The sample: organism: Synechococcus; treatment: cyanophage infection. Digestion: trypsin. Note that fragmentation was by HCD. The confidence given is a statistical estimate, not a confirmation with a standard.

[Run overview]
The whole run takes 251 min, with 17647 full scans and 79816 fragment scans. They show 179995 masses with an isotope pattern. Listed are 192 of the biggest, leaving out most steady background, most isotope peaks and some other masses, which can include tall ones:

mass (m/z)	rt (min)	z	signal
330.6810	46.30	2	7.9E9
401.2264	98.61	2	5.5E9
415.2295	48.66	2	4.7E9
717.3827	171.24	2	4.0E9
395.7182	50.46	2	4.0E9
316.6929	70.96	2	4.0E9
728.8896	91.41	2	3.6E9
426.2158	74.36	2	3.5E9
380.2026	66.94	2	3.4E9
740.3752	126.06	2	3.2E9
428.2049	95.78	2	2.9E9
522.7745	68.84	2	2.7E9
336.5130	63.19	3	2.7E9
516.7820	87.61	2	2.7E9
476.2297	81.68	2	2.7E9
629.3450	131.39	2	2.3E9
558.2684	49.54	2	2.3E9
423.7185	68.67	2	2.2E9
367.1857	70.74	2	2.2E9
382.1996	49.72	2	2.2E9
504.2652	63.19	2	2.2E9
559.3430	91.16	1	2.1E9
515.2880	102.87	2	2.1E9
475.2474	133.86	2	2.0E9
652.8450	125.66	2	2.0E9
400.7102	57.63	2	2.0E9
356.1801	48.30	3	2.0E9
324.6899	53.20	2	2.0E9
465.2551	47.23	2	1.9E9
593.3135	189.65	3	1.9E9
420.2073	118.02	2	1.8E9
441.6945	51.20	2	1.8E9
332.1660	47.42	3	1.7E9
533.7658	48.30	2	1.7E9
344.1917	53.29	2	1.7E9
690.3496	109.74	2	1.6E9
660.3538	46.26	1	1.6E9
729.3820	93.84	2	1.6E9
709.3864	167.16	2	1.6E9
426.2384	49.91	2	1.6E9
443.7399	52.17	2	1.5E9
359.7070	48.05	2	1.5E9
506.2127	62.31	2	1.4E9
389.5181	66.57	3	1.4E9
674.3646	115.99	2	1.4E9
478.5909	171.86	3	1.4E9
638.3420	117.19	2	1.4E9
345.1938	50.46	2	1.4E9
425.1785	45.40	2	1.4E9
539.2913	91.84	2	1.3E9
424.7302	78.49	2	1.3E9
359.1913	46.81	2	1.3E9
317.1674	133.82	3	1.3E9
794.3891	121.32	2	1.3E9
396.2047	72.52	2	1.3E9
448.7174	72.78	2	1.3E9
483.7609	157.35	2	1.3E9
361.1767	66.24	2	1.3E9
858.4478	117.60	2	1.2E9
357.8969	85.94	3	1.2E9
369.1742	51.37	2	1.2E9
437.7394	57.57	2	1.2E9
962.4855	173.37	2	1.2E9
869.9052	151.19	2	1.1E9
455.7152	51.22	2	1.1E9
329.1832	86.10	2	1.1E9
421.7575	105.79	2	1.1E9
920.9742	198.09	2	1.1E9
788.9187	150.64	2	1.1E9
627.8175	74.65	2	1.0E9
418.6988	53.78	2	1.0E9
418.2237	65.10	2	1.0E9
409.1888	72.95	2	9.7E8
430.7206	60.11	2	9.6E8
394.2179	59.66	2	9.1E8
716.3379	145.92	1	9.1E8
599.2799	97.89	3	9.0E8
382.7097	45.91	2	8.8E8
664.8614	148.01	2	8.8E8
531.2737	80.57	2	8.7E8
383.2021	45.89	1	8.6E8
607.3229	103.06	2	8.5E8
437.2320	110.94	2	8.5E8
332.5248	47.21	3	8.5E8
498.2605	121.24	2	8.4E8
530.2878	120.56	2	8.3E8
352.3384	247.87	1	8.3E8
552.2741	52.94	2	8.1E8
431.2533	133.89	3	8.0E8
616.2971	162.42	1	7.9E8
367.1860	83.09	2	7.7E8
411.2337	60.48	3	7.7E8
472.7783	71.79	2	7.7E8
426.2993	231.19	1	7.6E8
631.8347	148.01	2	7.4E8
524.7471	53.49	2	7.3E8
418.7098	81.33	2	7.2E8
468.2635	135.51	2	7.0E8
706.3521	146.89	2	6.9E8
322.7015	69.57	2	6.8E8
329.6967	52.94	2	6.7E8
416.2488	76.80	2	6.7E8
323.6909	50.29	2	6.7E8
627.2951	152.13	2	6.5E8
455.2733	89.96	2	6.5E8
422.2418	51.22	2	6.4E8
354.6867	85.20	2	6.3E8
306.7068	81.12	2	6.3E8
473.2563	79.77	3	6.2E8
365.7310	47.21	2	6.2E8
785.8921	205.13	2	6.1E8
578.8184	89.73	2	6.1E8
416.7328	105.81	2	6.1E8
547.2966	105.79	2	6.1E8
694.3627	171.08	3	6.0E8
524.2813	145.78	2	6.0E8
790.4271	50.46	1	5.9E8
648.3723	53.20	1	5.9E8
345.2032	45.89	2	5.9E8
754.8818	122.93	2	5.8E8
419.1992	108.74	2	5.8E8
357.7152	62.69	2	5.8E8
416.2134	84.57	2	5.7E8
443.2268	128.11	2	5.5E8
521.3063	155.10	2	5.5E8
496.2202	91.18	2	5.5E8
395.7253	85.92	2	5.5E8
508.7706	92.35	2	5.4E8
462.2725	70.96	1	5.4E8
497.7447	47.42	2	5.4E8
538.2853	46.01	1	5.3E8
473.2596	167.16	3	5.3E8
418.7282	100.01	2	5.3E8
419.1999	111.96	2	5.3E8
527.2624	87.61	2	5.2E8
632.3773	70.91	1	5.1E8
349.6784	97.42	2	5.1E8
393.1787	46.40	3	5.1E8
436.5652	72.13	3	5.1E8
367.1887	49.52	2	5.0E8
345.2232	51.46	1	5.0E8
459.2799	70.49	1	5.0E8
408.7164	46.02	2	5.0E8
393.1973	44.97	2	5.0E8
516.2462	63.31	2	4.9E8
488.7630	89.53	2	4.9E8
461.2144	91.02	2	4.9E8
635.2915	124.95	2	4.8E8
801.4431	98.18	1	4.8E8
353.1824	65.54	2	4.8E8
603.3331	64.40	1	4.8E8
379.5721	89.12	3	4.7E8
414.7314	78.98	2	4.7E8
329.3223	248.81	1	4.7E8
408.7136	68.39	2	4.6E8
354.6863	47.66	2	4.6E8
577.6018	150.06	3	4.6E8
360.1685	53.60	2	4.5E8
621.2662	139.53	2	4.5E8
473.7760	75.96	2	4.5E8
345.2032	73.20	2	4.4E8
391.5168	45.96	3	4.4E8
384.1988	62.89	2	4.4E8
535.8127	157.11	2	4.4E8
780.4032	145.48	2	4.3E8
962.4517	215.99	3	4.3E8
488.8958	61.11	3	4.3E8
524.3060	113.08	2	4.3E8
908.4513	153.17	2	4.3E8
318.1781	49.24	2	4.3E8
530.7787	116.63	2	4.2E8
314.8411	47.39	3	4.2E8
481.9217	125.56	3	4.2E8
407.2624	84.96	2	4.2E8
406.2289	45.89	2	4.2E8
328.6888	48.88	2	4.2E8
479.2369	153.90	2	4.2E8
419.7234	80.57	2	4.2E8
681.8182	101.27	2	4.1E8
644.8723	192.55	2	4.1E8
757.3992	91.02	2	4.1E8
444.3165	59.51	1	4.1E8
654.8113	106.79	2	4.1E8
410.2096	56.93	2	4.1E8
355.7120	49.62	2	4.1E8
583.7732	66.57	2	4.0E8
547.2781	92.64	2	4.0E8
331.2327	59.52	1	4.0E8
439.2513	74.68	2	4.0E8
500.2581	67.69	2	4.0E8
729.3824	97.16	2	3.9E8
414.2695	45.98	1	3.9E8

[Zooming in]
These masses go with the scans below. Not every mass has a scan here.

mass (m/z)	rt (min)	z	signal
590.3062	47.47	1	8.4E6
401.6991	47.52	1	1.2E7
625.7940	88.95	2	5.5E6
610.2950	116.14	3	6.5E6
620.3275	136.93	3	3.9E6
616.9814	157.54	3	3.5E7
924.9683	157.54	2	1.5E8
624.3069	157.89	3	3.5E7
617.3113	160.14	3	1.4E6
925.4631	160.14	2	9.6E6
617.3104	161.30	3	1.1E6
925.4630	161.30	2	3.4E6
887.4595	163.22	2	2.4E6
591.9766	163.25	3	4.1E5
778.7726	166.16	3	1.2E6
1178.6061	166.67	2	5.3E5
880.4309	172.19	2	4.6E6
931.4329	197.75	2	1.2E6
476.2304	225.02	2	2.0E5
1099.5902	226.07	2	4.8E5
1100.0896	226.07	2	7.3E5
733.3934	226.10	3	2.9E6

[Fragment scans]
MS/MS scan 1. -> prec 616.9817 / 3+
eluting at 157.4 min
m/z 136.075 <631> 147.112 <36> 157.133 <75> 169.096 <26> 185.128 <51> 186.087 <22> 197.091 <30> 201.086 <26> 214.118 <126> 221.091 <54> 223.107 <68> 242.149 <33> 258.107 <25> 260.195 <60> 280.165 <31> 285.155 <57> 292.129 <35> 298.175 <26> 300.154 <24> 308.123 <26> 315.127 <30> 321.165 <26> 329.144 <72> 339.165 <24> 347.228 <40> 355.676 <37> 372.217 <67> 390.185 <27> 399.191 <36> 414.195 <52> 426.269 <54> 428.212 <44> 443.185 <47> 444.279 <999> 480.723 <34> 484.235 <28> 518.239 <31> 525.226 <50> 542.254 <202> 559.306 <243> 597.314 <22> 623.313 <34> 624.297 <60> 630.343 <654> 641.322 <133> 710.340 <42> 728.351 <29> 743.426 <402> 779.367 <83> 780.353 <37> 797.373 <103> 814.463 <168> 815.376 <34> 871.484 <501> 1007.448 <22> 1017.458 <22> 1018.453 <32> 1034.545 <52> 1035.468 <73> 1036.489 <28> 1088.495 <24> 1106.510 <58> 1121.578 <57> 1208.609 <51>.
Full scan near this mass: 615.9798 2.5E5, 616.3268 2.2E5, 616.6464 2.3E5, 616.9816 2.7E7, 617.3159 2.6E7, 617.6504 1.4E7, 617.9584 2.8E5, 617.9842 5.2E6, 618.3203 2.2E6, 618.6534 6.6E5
Best candidate: VNAEQVSSYGALADPSLK - firm
Annotated peaks: {"immonium Y": 136.08, "y1": 147.11, "internal AL-CO": 157.13, "internal AL": 185.13, "internal NA": 186.09, "b2-NH3": 197.09, "internal AE": 201.09, "b2": 214.12, "internal YG": 221.09, "internal GAL": 242.15, "internal EQ": 258.11, "y2": 260.20, "internal PSL-H2O": 280.17, "b3": 285.16, "internal YGA": 292.13, "internal PSL": 298.18, "internal LAD": 300.15, "internal SYG": 308.12, "internal NAE": 315.13, "internal AEQ": 329.14, "y3": 347.23, "y7++": 372.22, "b4": 414.20, "y4-H2O": 426.27, "internal AEQV": 428.21, "internal NAEQ": 443.19, "y4": 444.28, "b5-NH3": 525.23, "b5": 542.25, "y5": 559.31, "b6-H2O": 623.31, "b6-NH3": 624.30, "y6": 630.34, "b6": 641.32, "b7-H2O": 710.34, "b7": 728.35, "y7": 743.43, "b8-H2O": 797.37, "y8": 814.46, "y9": 871.48, "b10-H2O": 1017.46, "y10": 1034.55, "b10": 1035.47, "b11-H2O": 1088.50, "b11": 1106.51, "y11": 1121.58, "y12": 1208.61}

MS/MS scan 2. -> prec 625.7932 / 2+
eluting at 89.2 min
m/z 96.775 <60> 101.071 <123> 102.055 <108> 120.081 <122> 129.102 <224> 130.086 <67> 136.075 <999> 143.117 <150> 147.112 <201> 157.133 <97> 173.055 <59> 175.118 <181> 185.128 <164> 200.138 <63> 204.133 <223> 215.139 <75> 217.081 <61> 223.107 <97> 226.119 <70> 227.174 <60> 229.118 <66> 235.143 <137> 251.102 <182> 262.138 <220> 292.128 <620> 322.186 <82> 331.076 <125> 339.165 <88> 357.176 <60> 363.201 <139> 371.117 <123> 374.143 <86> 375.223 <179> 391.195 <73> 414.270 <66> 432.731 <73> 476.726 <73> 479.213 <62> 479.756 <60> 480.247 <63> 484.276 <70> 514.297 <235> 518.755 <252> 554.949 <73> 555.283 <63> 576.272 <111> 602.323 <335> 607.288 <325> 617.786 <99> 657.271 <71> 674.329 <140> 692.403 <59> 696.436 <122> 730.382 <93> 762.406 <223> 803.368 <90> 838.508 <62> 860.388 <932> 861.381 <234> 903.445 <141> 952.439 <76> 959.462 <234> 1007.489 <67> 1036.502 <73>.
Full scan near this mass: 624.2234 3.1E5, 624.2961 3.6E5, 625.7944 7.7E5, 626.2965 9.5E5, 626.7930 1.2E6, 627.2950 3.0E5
Best candidate: GFSVFHGAEDGK - fair
Annotated peaks: {"immonium E": 102.06, "immonium F": 120.08, "y1-H2O": 129.10, "y1-NH3": 130.09, "y1": 147.11, "y2": 204.13, "b3": 292.13, "a4": 363.20, "b4": 391.20, "y8": 860.39, "y9": 959.46}

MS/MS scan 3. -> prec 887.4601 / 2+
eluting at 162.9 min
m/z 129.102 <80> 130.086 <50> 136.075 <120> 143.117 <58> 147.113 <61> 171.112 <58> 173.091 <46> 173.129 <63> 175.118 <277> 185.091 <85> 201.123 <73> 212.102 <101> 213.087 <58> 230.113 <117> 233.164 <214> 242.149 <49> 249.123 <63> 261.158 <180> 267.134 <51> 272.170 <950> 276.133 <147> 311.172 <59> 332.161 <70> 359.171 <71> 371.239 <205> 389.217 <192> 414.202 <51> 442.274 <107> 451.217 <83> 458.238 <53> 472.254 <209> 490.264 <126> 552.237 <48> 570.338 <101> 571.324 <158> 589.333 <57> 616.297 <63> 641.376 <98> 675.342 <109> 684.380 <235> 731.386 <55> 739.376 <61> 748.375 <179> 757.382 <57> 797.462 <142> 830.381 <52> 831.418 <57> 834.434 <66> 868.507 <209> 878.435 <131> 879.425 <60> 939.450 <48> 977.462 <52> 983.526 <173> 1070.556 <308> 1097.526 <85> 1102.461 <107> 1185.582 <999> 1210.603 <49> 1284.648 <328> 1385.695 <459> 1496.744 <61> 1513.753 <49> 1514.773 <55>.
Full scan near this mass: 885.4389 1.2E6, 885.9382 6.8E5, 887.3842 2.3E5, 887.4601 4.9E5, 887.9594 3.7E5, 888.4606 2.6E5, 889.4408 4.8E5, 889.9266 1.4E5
Best candidate: LFQTVDSDALNQAVPR - firm
Annotated peaks: {"internal AV-CO": 143.12, "internal AV": 171.11, "internal TV-CO": 173.13, "y1": 175.12, "internal TV": 201.12, "internal QT-H2O": 212.10, "internal QT": 230.11, "a2": 233.16, "b2": 261.16, "y2": 272.17, "internal FQ": 276.13, "y3": 371.24, "b3": 389.22, "y4": 442.27, "b4-H2O": 472.25, "b4": 490.26, "y5": 570.34, "b5-H2O": 571.32, "b5": 589.33, "y6": 684.38, "y14-H2O++": 748.38, "y14++": 757.38, "y7": 797.46, "y8": 868.51, "b9": 977.46, "y9": 983.53, "y10": 1070.56, "y11": 1185.58, "y12": 1284.65, "y13": 1385.70, "y14-NH3": 1496.74, "y14": 1513.75}

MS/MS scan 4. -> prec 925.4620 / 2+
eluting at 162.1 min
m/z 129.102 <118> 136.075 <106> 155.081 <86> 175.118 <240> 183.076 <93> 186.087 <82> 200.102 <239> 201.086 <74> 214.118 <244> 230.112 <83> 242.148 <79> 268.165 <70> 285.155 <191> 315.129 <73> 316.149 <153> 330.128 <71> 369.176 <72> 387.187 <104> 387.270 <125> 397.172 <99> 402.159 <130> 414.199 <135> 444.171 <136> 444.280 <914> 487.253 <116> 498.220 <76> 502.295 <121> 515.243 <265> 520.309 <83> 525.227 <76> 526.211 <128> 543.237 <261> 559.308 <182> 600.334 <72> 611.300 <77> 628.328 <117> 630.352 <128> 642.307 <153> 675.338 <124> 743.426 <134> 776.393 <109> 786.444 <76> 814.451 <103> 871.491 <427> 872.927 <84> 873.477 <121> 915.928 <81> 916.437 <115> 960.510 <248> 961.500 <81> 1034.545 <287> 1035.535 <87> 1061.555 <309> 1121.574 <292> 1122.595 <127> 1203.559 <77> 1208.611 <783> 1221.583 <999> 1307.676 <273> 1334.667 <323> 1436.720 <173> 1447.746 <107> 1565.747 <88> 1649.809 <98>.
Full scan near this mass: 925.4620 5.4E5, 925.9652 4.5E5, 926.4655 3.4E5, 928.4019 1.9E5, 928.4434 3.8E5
Relative to scan 1, this peptide measures about 0.99 Da heavier. The peaks in common include scan 1's y5, y6, y7, y8, y9, y10, y11 and y12. Moved by the same mass: scan 1's b5 to 543.24, b6 to 642.31.
Best candidate: VNAEQ(deam)VSSYGALADPSLK - firm
Annotated peaks: {"y1-H2O": 129.10, "immonium Y": 136.08, "internal AE-H2O": 183.08, "internal NA": 186.09, "internal AE": 201.09, "b2": 214.12, "internal GAL": 242.15, "b3": 285.16, "internal NAE": 315.13, "internal Q(deam)VS": 316.15, "internal AEQ(deam)": 330.13, "b4-NH3": 397.17, "b4": 414.20, "internal NAEQ(deam)": 444.17, "y4": 444.28, "a5": 515.24, "b5-H2O": 525.23, "b5-NH3": 526.21, "b5": 543.24, "y5": 559.31, "y6": 630.35, "b6": 642.31, "y7": 743.43, "y8": 814.45, "y9": 871.49, "y10": 1034.55, "y11": 1121.57, "b12-NH3": 1203.56, "y12": 1208.61, "y13": 1307.68, "y14": 1436.72, "y15": 1565.75}

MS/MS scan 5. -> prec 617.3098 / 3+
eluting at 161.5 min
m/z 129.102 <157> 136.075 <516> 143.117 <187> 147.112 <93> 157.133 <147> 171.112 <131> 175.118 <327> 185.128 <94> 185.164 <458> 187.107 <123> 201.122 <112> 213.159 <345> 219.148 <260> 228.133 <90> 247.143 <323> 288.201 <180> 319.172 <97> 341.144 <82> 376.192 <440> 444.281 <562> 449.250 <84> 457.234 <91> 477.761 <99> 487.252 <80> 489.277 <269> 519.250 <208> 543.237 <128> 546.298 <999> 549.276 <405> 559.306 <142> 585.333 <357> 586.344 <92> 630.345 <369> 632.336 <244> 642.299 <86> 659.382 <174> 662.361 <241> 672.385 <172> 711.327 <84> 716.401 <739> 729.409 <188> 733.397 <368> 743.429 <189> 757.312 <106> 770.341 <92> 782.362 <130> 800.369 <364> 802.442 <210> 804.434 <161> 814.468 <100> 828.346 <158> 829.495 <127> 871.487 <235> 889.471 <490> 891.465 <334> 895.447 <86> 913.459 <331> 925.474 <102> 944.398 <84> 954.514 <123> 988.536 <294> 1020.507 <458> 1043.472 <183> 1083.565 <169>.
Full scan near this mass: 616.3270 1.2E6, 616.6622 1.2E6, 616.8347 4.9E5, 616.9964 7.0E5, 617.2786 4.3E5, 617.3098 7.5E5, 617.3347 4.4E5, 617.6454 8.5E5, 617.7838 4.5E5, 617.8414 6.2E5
The same neutral mass as scan 4, at another charge. A modification may sit on another residue here, which would move the fragments between the two sites. The peaks in common include scan 4's b5, b6, y4, y5, y6, y7, y8 and y9.
Best candidate: VN(deam)AEQVSSYGALADPSLK - good; or VNAEQ(deam)VSSYGALADPSLK - speculative
Annotated peaks, assuming the first: {"y1-H2O": 129.10, "immonium Y": 136.08, "y1": 147.11, "a2": 187.11, "y4": 444.28, "b5": 543.24, "y5": 559.31, "y6": 630.35, "b6": 642.30, "b7-H2O": 711.33, "y7": 743.43, "y8": 814.47, "y9": 871.49}

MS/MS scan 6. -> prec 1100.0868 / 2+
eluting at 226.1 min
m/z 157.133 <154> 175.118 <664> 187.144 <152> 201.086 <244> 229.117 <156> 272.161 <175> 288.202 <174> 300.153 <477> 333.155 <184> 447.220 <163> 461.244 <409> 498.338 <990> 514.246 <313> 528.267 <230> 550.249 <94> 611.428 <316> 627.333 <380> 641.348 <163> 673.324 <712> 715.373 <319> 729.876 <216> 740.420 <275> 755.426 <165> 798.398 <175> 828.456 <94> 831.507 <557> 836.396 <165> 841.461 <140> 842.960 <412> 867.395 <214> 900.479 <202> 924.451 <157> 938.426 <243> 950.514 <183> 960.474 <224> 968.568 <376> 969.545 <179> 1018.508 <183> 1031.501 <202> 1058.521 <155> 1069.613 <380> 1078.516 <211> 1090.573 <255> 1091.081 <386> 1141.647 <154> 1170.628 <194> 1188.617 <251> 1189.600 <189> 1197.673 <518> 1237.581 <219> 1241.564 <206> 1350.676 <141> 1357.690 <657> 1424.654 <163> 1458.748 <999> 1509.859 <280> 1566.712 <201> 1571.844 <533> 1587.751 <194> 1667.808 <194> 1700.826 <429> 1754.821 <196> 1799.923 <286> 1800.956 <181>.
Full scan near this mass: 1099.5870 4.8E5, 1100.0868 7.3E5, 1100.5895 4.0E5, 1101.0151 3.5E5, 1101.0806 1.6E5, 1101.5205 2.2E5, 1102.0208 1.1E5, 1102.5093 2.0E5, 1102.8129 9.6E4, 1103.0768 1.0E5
Best candidate: AEVVDLLTC(cam)GATHGYLPLLR selected as M+1 - firm
Annotated peaks: {"y1": 175.12, "b2": 201.09, "internal EV": 229.12, "a3": 272.16, "y2": 288.20, "b3": 300.15, "y4": 498.34, "b5": 514.25, "y5": 611.43, "b6": 627.33, "y13++": 729.88, "b7": 740.42, "y7": 831.51, "b8": 841.46, "y15++": 842.96, "y16++": 900.48, "y8": 968.57, "b10": 1058.52, "y9": 1069.61, "precursor-H2O++": 1090.57, "precursor-NH3++": 1091.08, "y11": 1197.67, "y12": 1357.69, "y13": 1458.75, "y14": 1571.84, "b15": 1587.75, "b16": 1700.83, "y16": 1799.92}

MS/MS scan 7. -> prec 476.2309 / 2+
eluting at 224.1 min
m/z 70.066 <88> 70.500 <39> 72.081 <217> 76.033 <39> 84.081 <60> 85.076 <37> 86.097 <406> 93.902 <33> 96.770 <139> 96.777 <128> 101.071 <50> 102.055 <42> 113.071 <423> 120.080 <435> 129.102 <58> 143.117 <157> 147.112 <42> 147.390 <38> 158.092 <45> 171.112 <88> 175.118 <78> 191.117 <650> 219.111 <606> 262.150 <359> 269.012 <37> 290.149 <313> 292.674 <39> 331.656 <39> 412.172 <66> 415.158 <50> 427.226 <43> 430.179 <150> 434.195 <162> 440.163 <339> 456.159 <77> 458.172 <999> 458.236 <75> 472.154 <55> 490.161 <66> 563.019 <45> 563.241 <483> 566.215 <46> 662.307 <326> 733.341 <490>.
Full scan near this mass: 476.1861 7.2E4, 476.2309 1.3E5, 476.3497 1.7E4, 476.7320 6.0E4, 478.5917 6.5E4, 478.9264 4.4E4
Best candidate: AFAVEGDSR - firm
Annotated peaks: {"immonium V": 72.08, "immonium E": 102.06, "immonium F": 120.08, "internal AV-CO": 143.12, "y1-NH3": 158.09, "internal AV": 171.11, "y1": 175.12, "a2": 191.12, "b2": 219.11, "y2": 262.15, "b3": 290.15, "y6++": 331.66, "y4": 434.20, "y5": 563.24, "y6": 662.31, "y7": 733.34}

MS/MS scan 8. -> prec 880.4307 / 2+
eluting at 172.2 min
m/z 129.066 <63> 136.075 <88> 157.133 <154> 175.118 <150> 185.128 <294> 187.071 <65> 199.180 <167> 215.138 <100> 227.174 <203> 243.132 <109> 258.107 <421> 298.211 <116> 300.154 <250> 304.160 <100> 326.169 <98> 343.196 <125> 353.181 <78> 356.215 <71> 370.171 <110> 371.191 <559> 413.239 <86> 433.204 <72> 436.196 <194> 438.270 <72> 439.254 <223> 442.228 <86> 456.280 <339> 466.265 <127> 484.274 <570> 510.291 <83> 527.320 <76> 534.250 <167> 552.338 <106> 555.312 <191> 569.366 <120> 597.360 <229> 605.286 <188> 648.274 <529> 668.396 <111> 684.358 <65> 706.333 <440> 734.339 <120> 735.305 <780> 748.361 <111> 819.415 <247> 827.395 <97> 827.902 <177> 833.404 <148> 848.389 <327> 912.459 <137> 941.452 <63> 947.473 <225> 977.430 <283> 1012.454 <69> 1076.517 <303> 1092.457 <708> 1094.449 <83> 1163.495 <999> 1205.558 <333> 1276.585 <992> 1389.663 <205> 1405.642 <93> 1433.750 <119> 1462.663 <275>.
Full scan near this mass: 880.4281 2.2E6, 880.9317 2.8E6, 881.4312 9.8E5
Best candidate: ALLGEAEEQITATEER - good
Annotated peaks: {"a2": 157.13, "y1": 175.12, "b2": 185.13, "b3": 298.21, "internal LGE": 300.15, "y2": 304.16, "internal QIT": 343.20, "internal LLGE": 413.24, "y3": 433.20, "a5": 456.28, "b5-H2O": 466.27, "b5": 484.27, "a6": 527.32, "y4": 534.25, "b6": 555.31, "y5": 605.29, "b7": 684.36, "y6": 706.33, "y7": 819.42, "b9": 941.45, "y8": 947.47, "y9": 1076.52, "y10": 1205.56, "y11": 1276.59, "y12": 1405.64, "y13": 1462.66}
Probably mixed in: AGELLLADEISPDTC(cam)R (2+, m/z 880.43): b2 129.07, b3 258.11, b4 371.19, y3 436.20, b6 597.36, y5 648.27, b7 668.40, y6 735.31, y7 848.39, b9 912.46, y8 977.43, y9 1092.46, y10 1163.50, y12 1389.66

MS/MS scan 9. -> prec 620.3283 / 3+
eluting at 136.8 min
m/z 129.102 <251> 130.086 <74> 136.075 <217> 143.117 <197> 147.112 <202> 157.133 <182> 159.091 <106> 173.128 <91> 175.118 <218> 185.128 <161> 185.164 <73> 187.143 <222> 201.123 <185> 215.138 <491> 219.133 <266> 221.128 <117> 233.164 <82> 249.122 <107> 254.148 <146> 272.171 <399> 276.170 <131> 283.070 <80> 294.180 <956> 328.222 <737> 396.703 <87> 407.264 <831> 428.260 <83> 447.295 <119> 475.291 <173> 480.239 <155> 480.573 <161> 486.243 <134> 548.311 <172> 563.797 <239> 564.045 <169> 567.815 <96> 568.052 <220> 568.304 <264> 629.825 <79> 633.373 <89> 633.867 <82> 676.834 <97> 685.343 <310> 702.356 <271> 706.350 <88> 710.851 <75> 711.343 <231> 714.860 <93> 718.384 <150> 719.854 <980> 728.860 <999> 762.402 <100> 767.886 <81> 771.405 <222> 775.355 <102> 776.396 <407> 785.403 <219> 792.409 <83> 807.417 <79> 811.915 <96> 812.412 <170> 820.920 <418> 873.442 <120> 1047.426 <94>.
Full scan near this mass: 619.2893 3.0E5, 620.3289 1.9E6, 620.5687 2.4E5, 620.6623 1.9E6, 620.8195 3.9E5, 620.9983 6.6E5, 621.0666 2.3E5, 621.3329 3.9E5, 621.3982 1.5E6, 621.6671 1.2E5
Best candidate: FTNTVHIK(cam)DGAQSIALS - speculative; or FTNTVH(cam)IKDGAQSIALS - speculative
Annotated peaks, assuming the first: {"y2-H2O": 201.12, "y2": 219.13, "a2": 221.13, "b2": 249.12, "b12-NH3++": 676.83, "b12++": 685.34, "b13-H2O++": 719.85, "b13++": 728.86, "b14-H2O++": 776.40, "b14++": 785.40, "b15-H2O++": 811.92, "b15-NH3++": 812.41, "b15++": 820.92}

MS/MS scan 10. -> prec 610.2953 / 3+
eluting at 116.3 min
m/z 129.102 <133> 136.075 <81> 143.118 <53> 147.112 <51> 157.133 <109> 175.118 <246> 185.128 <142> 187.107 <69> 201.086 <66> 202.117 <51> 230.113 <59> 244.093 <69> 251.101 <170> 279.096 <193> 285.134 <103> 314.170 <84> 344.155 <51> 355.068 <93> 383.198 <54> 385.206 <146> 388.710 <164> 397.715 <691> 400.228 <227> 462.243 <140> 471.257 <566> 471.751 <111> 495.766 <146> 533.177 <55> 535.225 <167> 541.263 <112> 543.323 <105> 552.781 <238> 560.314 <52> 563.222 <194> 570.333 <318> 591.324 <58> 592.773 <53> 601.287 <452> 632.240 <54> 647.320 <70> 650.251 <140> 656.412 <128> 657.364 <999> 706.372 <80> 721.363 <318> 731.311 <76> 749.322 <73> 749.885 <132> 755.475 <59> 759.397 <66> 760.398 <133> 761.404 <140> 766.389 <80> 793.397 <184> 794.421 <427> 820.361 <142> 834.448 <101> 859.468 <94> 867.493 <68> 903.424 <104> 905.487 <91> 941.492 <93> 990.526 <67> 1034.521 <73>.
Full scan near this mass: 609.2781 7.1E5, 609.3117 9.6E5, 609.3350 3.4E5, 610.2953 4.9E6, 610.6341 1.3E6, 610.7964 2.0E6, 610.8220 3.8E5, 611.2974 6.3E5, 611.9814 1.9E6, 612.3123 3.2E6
Best candidate: GGESSTEAM(ox)HAVLGTPLR - good
Annotated peaks: {"y1": 175.12, "b3": 244.09, "y5": 543.32, "y11++": 591.32, "y6": 656.41, "y13++": 706.37, "y14++": 749.89, "y7": 755.48, "y15-CH4SO++": 761.40, "y15++": 793.40}

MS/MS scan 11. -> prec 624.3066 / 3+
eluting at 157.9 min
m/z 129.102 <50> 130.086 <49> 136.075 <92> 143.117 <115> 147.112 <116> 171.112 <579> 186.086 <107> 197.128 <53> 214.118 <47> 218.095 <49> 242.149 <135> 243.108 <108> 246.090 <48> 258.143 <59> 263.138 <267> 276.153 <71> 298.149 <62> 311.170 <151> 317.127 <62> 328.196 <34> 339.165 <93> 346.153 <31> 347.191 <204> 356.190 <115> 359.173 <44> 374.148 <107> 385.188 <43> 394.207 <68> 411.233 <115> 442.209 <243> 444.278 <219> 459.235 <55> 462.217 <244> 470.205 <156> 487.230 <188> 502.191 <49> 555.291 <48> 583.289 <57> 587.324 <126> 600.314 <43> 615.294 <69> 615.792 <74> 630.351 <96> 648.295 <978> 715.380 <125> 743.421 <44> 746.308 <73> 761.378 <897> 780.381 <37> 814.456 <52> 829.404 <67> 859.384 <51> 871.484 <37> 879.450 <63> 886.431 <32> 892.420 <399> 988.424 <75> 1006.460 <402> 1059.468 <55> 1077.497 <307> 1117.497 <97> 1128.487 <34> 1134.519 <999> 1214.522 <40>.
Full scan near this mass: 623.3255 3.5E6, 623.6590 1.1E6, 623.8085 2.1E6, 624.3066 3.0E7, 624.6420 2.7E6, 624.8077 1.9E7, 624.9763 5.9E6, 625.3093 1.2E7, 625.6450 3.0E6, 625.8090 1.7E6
Best candidate: VNAEQVSSYGALADPSLK plus a sodium ion in place of a proton (+21.982 Da), site not determined - tentative
Annotated peaks: {"y1-H2O": 129.10, "y1-NH3": 130.09, "immonium Y": 136.08, "y1": 147.11, "b2": 214.12, "y4": 444.28, "y6": 630.35, "y7": 743.42, "y8": 814.46, "y16++": 829.40, "y9": 871.48, "y17++": 886.43, "b11": 1128.49}

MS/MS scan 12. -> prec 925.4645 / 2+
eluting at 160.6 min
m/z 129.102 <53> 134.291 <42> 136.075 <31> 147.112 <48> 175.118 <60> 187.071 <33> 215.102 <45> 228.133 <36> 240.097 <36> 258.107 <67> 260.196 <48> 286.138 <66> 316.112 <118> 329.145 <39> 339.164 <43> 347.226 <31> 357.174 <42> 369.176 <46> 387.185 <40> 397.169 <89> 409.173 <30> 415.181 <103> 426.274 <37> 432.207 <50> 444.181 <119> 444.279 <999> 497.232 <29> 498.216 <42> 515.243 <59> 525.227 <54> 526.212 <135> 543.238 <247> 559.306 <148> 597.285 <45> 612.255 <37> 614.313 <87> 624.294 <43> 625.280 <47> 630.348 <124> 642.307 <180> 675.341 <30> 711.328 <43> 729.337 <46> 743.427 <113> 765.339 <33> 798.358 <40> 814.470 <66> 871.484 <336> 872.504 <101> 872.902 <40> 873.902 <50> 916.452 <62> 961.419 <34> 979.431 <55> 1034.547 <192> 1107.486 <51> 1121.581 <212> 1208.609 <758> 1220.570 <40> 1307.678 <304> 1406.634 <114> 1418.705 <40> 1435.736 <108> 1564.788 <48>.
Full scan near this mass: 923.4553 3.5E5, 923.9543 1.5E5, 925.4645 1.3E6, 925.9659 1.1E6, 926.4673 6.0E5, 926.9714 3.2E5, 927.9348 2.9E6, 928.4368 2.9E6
The same precursor as scan 4. A modification may sit on another residue here, which would move the fragments between the two sites. Recurring here: that scan's y6, y7, y8, y9, y10, y11, y12 and y13.
Best candidate: VN(deam)AEQVSSYGALADPSLK - firm
Annotated peaks: {"y1-H2O": 129.10, "immonium Y": 136.08, "y1": 147.11, "internal N(deam)A": 187.07, "b2": 215.10, "internal QV": 228.13, "internal EQ-H2O": 240.10, "internal EQ": 258.11, "y2": 260.20, "b3": 286.14, "internal N(deam)AE": 316.11, "internal AEQ": 329.15, "internal EQV-H2O": 339.16, "y3": 347.23, "internal EQV": 357.17, "a4": 387.19, "b4-H2O": 397.17, "b4": 415.18, "y4": 444.28, "a5": 515.24, "b5-H2O": 525.23, "b5-NH3": 526.21, "b5": 543.24, "y5": 559.31, "a6": 614.31, "b6-H2O": 624.29, "b6-NH3": 625.28, "y6": 630.35, "b6": 642.31, "b7-H2O": 711.33, "b7": 729.34, "y7": 743.43, "b8-H2O": 798.36, "y8": 814.47, "y9": 871.48, "precursor-H2O++": 916.45, "b9-H2O": 961.42, "b9": 979.43, "y10": 1034.55, "b11": 1107.49, "y11": 1121.58, "y12": 1208.61, "b12": 1220.57, "y13": 1307.68, "b14": 1406.63, "y14-NH3": 1418.71, "y14": 1435.74, "y15": 1564.79}

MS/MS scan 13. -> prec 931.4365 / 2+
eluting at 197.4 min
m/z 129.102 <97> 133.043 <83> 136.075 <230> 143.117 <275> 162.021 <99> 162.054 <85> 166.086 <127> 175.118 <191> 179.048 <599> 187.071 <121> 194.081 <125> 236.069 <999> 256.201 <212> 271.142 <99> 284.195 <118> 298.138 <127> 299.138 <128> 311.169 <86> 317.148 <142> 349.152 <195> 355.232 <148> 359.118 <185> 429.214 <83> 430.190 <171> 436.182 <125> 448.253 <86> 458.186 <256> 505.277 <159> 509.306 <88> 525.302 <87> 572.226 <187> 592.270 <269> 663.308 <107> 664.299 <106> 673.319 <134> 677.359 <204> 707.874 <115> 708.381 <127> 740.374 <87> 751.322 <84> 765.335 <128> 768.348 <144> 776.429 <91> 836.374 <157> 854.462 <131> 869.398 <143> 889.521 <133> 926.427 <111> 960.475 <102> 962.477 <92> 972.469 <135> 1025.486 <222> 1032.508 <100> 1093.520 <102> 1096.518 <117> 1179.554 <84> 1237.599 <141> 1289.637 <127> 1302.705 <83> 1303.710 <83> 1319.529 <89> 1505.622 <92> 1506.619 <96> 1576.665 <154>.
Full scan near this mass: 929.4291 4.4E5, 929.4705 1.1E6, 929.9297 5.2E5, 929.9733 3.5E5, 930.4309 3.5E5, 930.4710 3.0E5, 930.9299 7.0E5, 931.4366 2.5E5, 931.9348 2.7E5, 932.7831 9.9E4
Best candidate: no reliable match
Several fragments fit a peptide of similar m/z: DADGVNPVTGVATLDSLGC(cam) (2+, m/z 930.93): y1 179.05, b2 187.07, y2 236.07, y3 349.15, b4 359.12, b5 458.19, y6 664.30, b8 768.35, b9 869.40, b10 926.43, b11 1025.49, y11 1093.52, y13 1289.64

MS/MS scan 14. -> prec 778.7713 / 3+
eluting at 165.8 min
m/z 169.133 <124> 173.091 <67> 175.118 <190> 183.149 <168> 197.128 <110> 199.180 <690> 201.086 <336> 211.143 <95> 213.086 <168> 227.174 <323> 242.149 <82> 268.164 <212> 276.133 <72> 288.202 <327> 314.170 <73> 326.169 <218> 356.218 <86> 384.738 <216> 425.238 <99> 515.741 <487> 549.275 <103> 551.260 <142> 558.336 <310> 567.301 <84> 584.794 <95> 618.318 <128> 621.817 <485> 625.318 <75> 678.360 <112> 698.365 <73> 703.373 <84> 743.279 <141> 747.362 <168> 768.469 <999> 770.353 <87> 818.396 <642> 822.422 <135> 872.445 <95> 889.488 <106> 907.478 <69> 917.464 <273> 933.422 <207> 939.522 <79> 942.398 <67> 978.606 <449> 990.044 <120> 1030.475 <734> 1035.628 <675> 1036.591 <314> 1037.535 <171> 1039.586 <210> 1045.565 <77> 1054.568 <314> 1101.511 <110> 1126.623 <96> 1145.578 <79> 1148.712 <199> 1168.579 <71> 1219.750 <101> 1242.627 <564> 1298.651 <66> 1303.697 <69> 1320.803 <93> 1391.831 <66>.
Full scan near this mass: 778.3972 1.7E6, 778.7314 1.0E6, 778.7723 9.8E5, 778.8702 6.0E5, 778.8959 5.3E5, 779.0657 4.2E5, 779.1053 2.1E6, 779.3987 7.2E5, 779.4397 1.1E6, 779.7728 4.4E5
Best candidate: IIETADQTAATAIGPIPLPTK(cam)R - fair
Annotated peaks: {"y1": 175.12, "a2": 199.18, "b2": 227.17, "internal AIG": 242.15, "internal IGP": 268.16, "b3": 356.22, "y6++": 384.74, "y4": 558.34, "b6-H2O": 625.32, "y6": 768.47, "y18++": 939.52, "y8": 978.61, "y19++": 990.04, "y9": 1035.63, "y20-H2O++": 1045.57, "y20++": 1054.57, "y10": 1148.71, "b12-H2O": 1168.58, "y11": 1219.75, "y12": 1320.80, "y13": 1391.83}

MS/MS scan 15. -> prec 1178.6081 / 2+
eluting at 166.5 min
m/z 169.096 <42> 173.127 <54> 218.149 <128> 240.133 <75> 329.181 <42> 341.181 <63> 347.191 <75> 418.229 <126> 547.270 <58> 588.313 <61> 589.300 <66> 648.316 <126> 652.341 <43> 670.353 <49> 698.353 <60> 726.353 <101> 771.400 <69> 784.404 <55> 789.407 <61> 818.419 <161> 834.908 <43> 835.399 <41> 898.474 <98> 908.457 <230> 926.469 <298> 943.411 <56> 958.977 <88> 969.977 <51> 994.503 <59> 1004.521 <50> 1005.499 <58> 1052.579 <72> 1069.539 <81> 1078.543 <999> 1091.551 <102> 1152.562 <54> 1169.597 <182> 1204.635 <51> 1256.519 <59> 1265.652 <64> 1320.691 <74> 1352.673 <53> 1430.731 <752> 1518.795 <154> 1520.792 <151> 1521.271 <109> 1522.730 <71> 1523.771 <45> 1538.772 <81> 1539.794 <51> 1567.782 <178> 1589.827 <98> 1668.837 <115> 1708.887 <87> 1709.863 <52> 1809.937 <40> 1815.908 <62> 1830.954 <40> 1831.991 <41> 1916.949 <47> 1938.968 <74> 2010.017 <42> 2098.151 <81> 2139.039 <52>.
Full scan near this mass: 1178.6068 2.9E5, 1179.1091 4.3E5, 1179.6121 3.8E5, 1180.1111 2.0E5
Best candidate: SIPAATFTHPEISSVGLTEAEAK - firm
Annotated peaks: {"internal PA": 169.10, "a2": 173.13, "y2": 218.15, "internal PAA": 240.13, "y3-H2O": 329.18, "internal PAAT": 341.18, "y3": 347.19, "y4": 418.23, "y5": 547.27, "y6": 648.32, "b7-H2O": 670.35, "b8-H2O": 771.40, "y15++": 784.40, "b8": 789.41, "y8": 818.42, "a9": 898.47, "y17++": 908.46, "b9": 926.47, "y18++": 958.98, "b19++": 969.98, "y19++": 994.50, "y10": 1004.52, "b20++": 1005.50, "y21-H2O++": 1069.54, "y21++": 1078.54, "y11": 1091.55, "b11": 1152.56, "precursor-H2O++": 1169.60, "y12": 1204.64, "b12": 1265.65, "b13": 1352.67, "y14": 1430.73, "b15": 1538.77, "y15": 1567.78, "y16": 1668.84, "b17": 1708.89, "b18": 1809.94, "y17": 1815.91, "y18": 1916.95, "b19": 1938.97, "b20": 2010.02, "b21": 2139.04}

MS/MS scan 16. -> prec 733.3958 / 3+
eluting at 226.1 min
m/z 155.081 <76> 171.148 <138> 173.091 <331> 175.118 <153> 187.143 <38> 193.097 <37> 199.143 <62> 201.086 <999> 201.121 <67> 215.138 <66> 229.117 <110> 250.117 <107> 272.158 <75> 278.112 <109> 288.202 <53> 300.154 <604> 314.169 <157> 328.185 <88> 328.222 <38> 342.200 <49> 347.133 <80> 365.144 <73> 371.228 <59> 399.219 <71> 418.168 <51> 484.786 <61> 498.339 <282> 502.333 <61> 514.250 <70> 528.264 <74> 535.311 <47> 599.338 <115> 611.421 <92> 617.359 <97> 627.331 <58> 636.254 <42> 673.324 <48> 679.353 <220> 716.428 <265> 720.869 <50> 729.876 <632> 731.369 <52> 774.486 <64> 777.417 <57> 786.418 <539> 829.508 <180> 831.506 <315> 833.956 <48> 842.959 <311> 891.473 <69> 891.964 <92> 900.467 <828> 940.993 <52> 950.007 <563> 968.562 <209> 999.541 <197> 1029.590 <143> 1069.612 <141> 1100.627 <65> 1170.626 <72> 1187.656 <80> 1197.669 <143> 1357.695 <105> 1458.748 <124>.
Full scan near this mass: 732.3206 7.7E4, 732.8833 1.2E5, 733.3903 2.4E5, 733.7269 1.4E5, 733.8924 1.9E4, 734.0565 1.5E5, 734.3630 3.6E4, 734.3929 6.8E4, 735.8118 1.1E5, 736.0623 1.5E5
Best candidate: AEVVDLLTC(cam)GATHGYLPLLR - firm
Annotated peaks: {"internal VV-CO": 171.15, "a2": 173.09, "y1": 175.12, "internal LT-CO": 187.14, "internal VV": 199.14, "b2": 201.09, "internal EV-CO": 201.12, "internal LT": 215.14, "internal EV": 229.12, "a3": 272.16, "y2": 288.20, "b3": 300.15, "internal VVD": 314.17, "internal EVV": 328.19, "internal LLT": 328.22, "internal DLL": 342.20, "a4": 371.23, "b4": 399.22, "y8++": 484.79, "y4": 498.34, "b5": 514.25, "y9++": 535.31, "y11++": 599.34, "y5": 611.42, "b6": 627.33, "y12++": 679.35, "y13-H2O++": 720.87, "y13++": 729.88, "y6": 774.49, "y14-H2O++": 777.42, "y14++": 786.42, "y7": 831.51, "y15-H2O++": 833.96, "y15++": 842.96, "y16-H2O++": 891.47, "y16-NH3++": 891.96, "y16++": 900.47, "y17-H2O++": 940.99, "y17++": 950.01, "y8": 968.56, "y18++": 999.54, "y9": 1069.61, "y11": 1197.67, "y12": 1357.70, "y13": 1458.75}

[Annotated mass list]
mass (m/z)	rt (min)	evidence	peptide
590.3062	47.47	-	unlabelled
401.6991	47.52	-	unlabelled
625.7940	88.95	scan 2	GFSVFHGAEDGK (uncertain)
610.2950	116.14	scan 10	GGESSTEAM(ox)HAVLGTPLR
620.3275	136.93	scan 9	FTNTVHIK(cam)DGAQSIALS (only a guess)
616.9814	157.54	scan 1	VNAEQVSSYGALADPSLK
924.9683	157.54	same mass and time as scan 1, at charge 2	VNAEQVSSYGALADPSLK
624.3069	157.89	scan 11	VNAEQVSSYGALADPSLK plus a sodium ion in place of a proton (+21.982 Da), site not determined (only a guess)
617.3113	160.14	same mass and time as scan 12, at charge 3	VN(deam)AEQVSSYGALADPSLK
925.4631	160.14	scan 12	VN(deam)AEQVSSYGALADPSLK
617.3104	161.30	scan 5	VN(deam)AEQVSSYGALADPSLK (site uncertain)
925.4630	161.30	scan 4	VNAEQ(deam)VSSYGALADPSLK
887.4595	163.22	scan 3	LFQTVDSDALNQAVPR
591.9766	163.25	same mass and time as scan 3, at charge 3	LFQTVDSDALNQAVPR
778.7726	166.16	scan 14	IIETADQTAATAIGPIPLPTK(cam)R (uncertain)
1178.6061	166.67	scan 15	SIPAATFTHPEISSVGLTEAEAK
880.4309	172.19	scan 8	ALLGEAEEQITATEER
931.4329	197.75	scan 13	unlabelled
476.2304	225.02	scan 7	AFAVEGDSR
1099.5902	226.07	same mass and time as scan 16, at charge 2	AEVVDLLTC(cam)GATHGYLPLLR
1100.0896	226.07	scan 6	AEVVDLLTC(cam)GATHGYLPLLR selected as M+1
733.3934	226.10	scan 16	AEVVDLLTC(cam)GATHGYLPLLR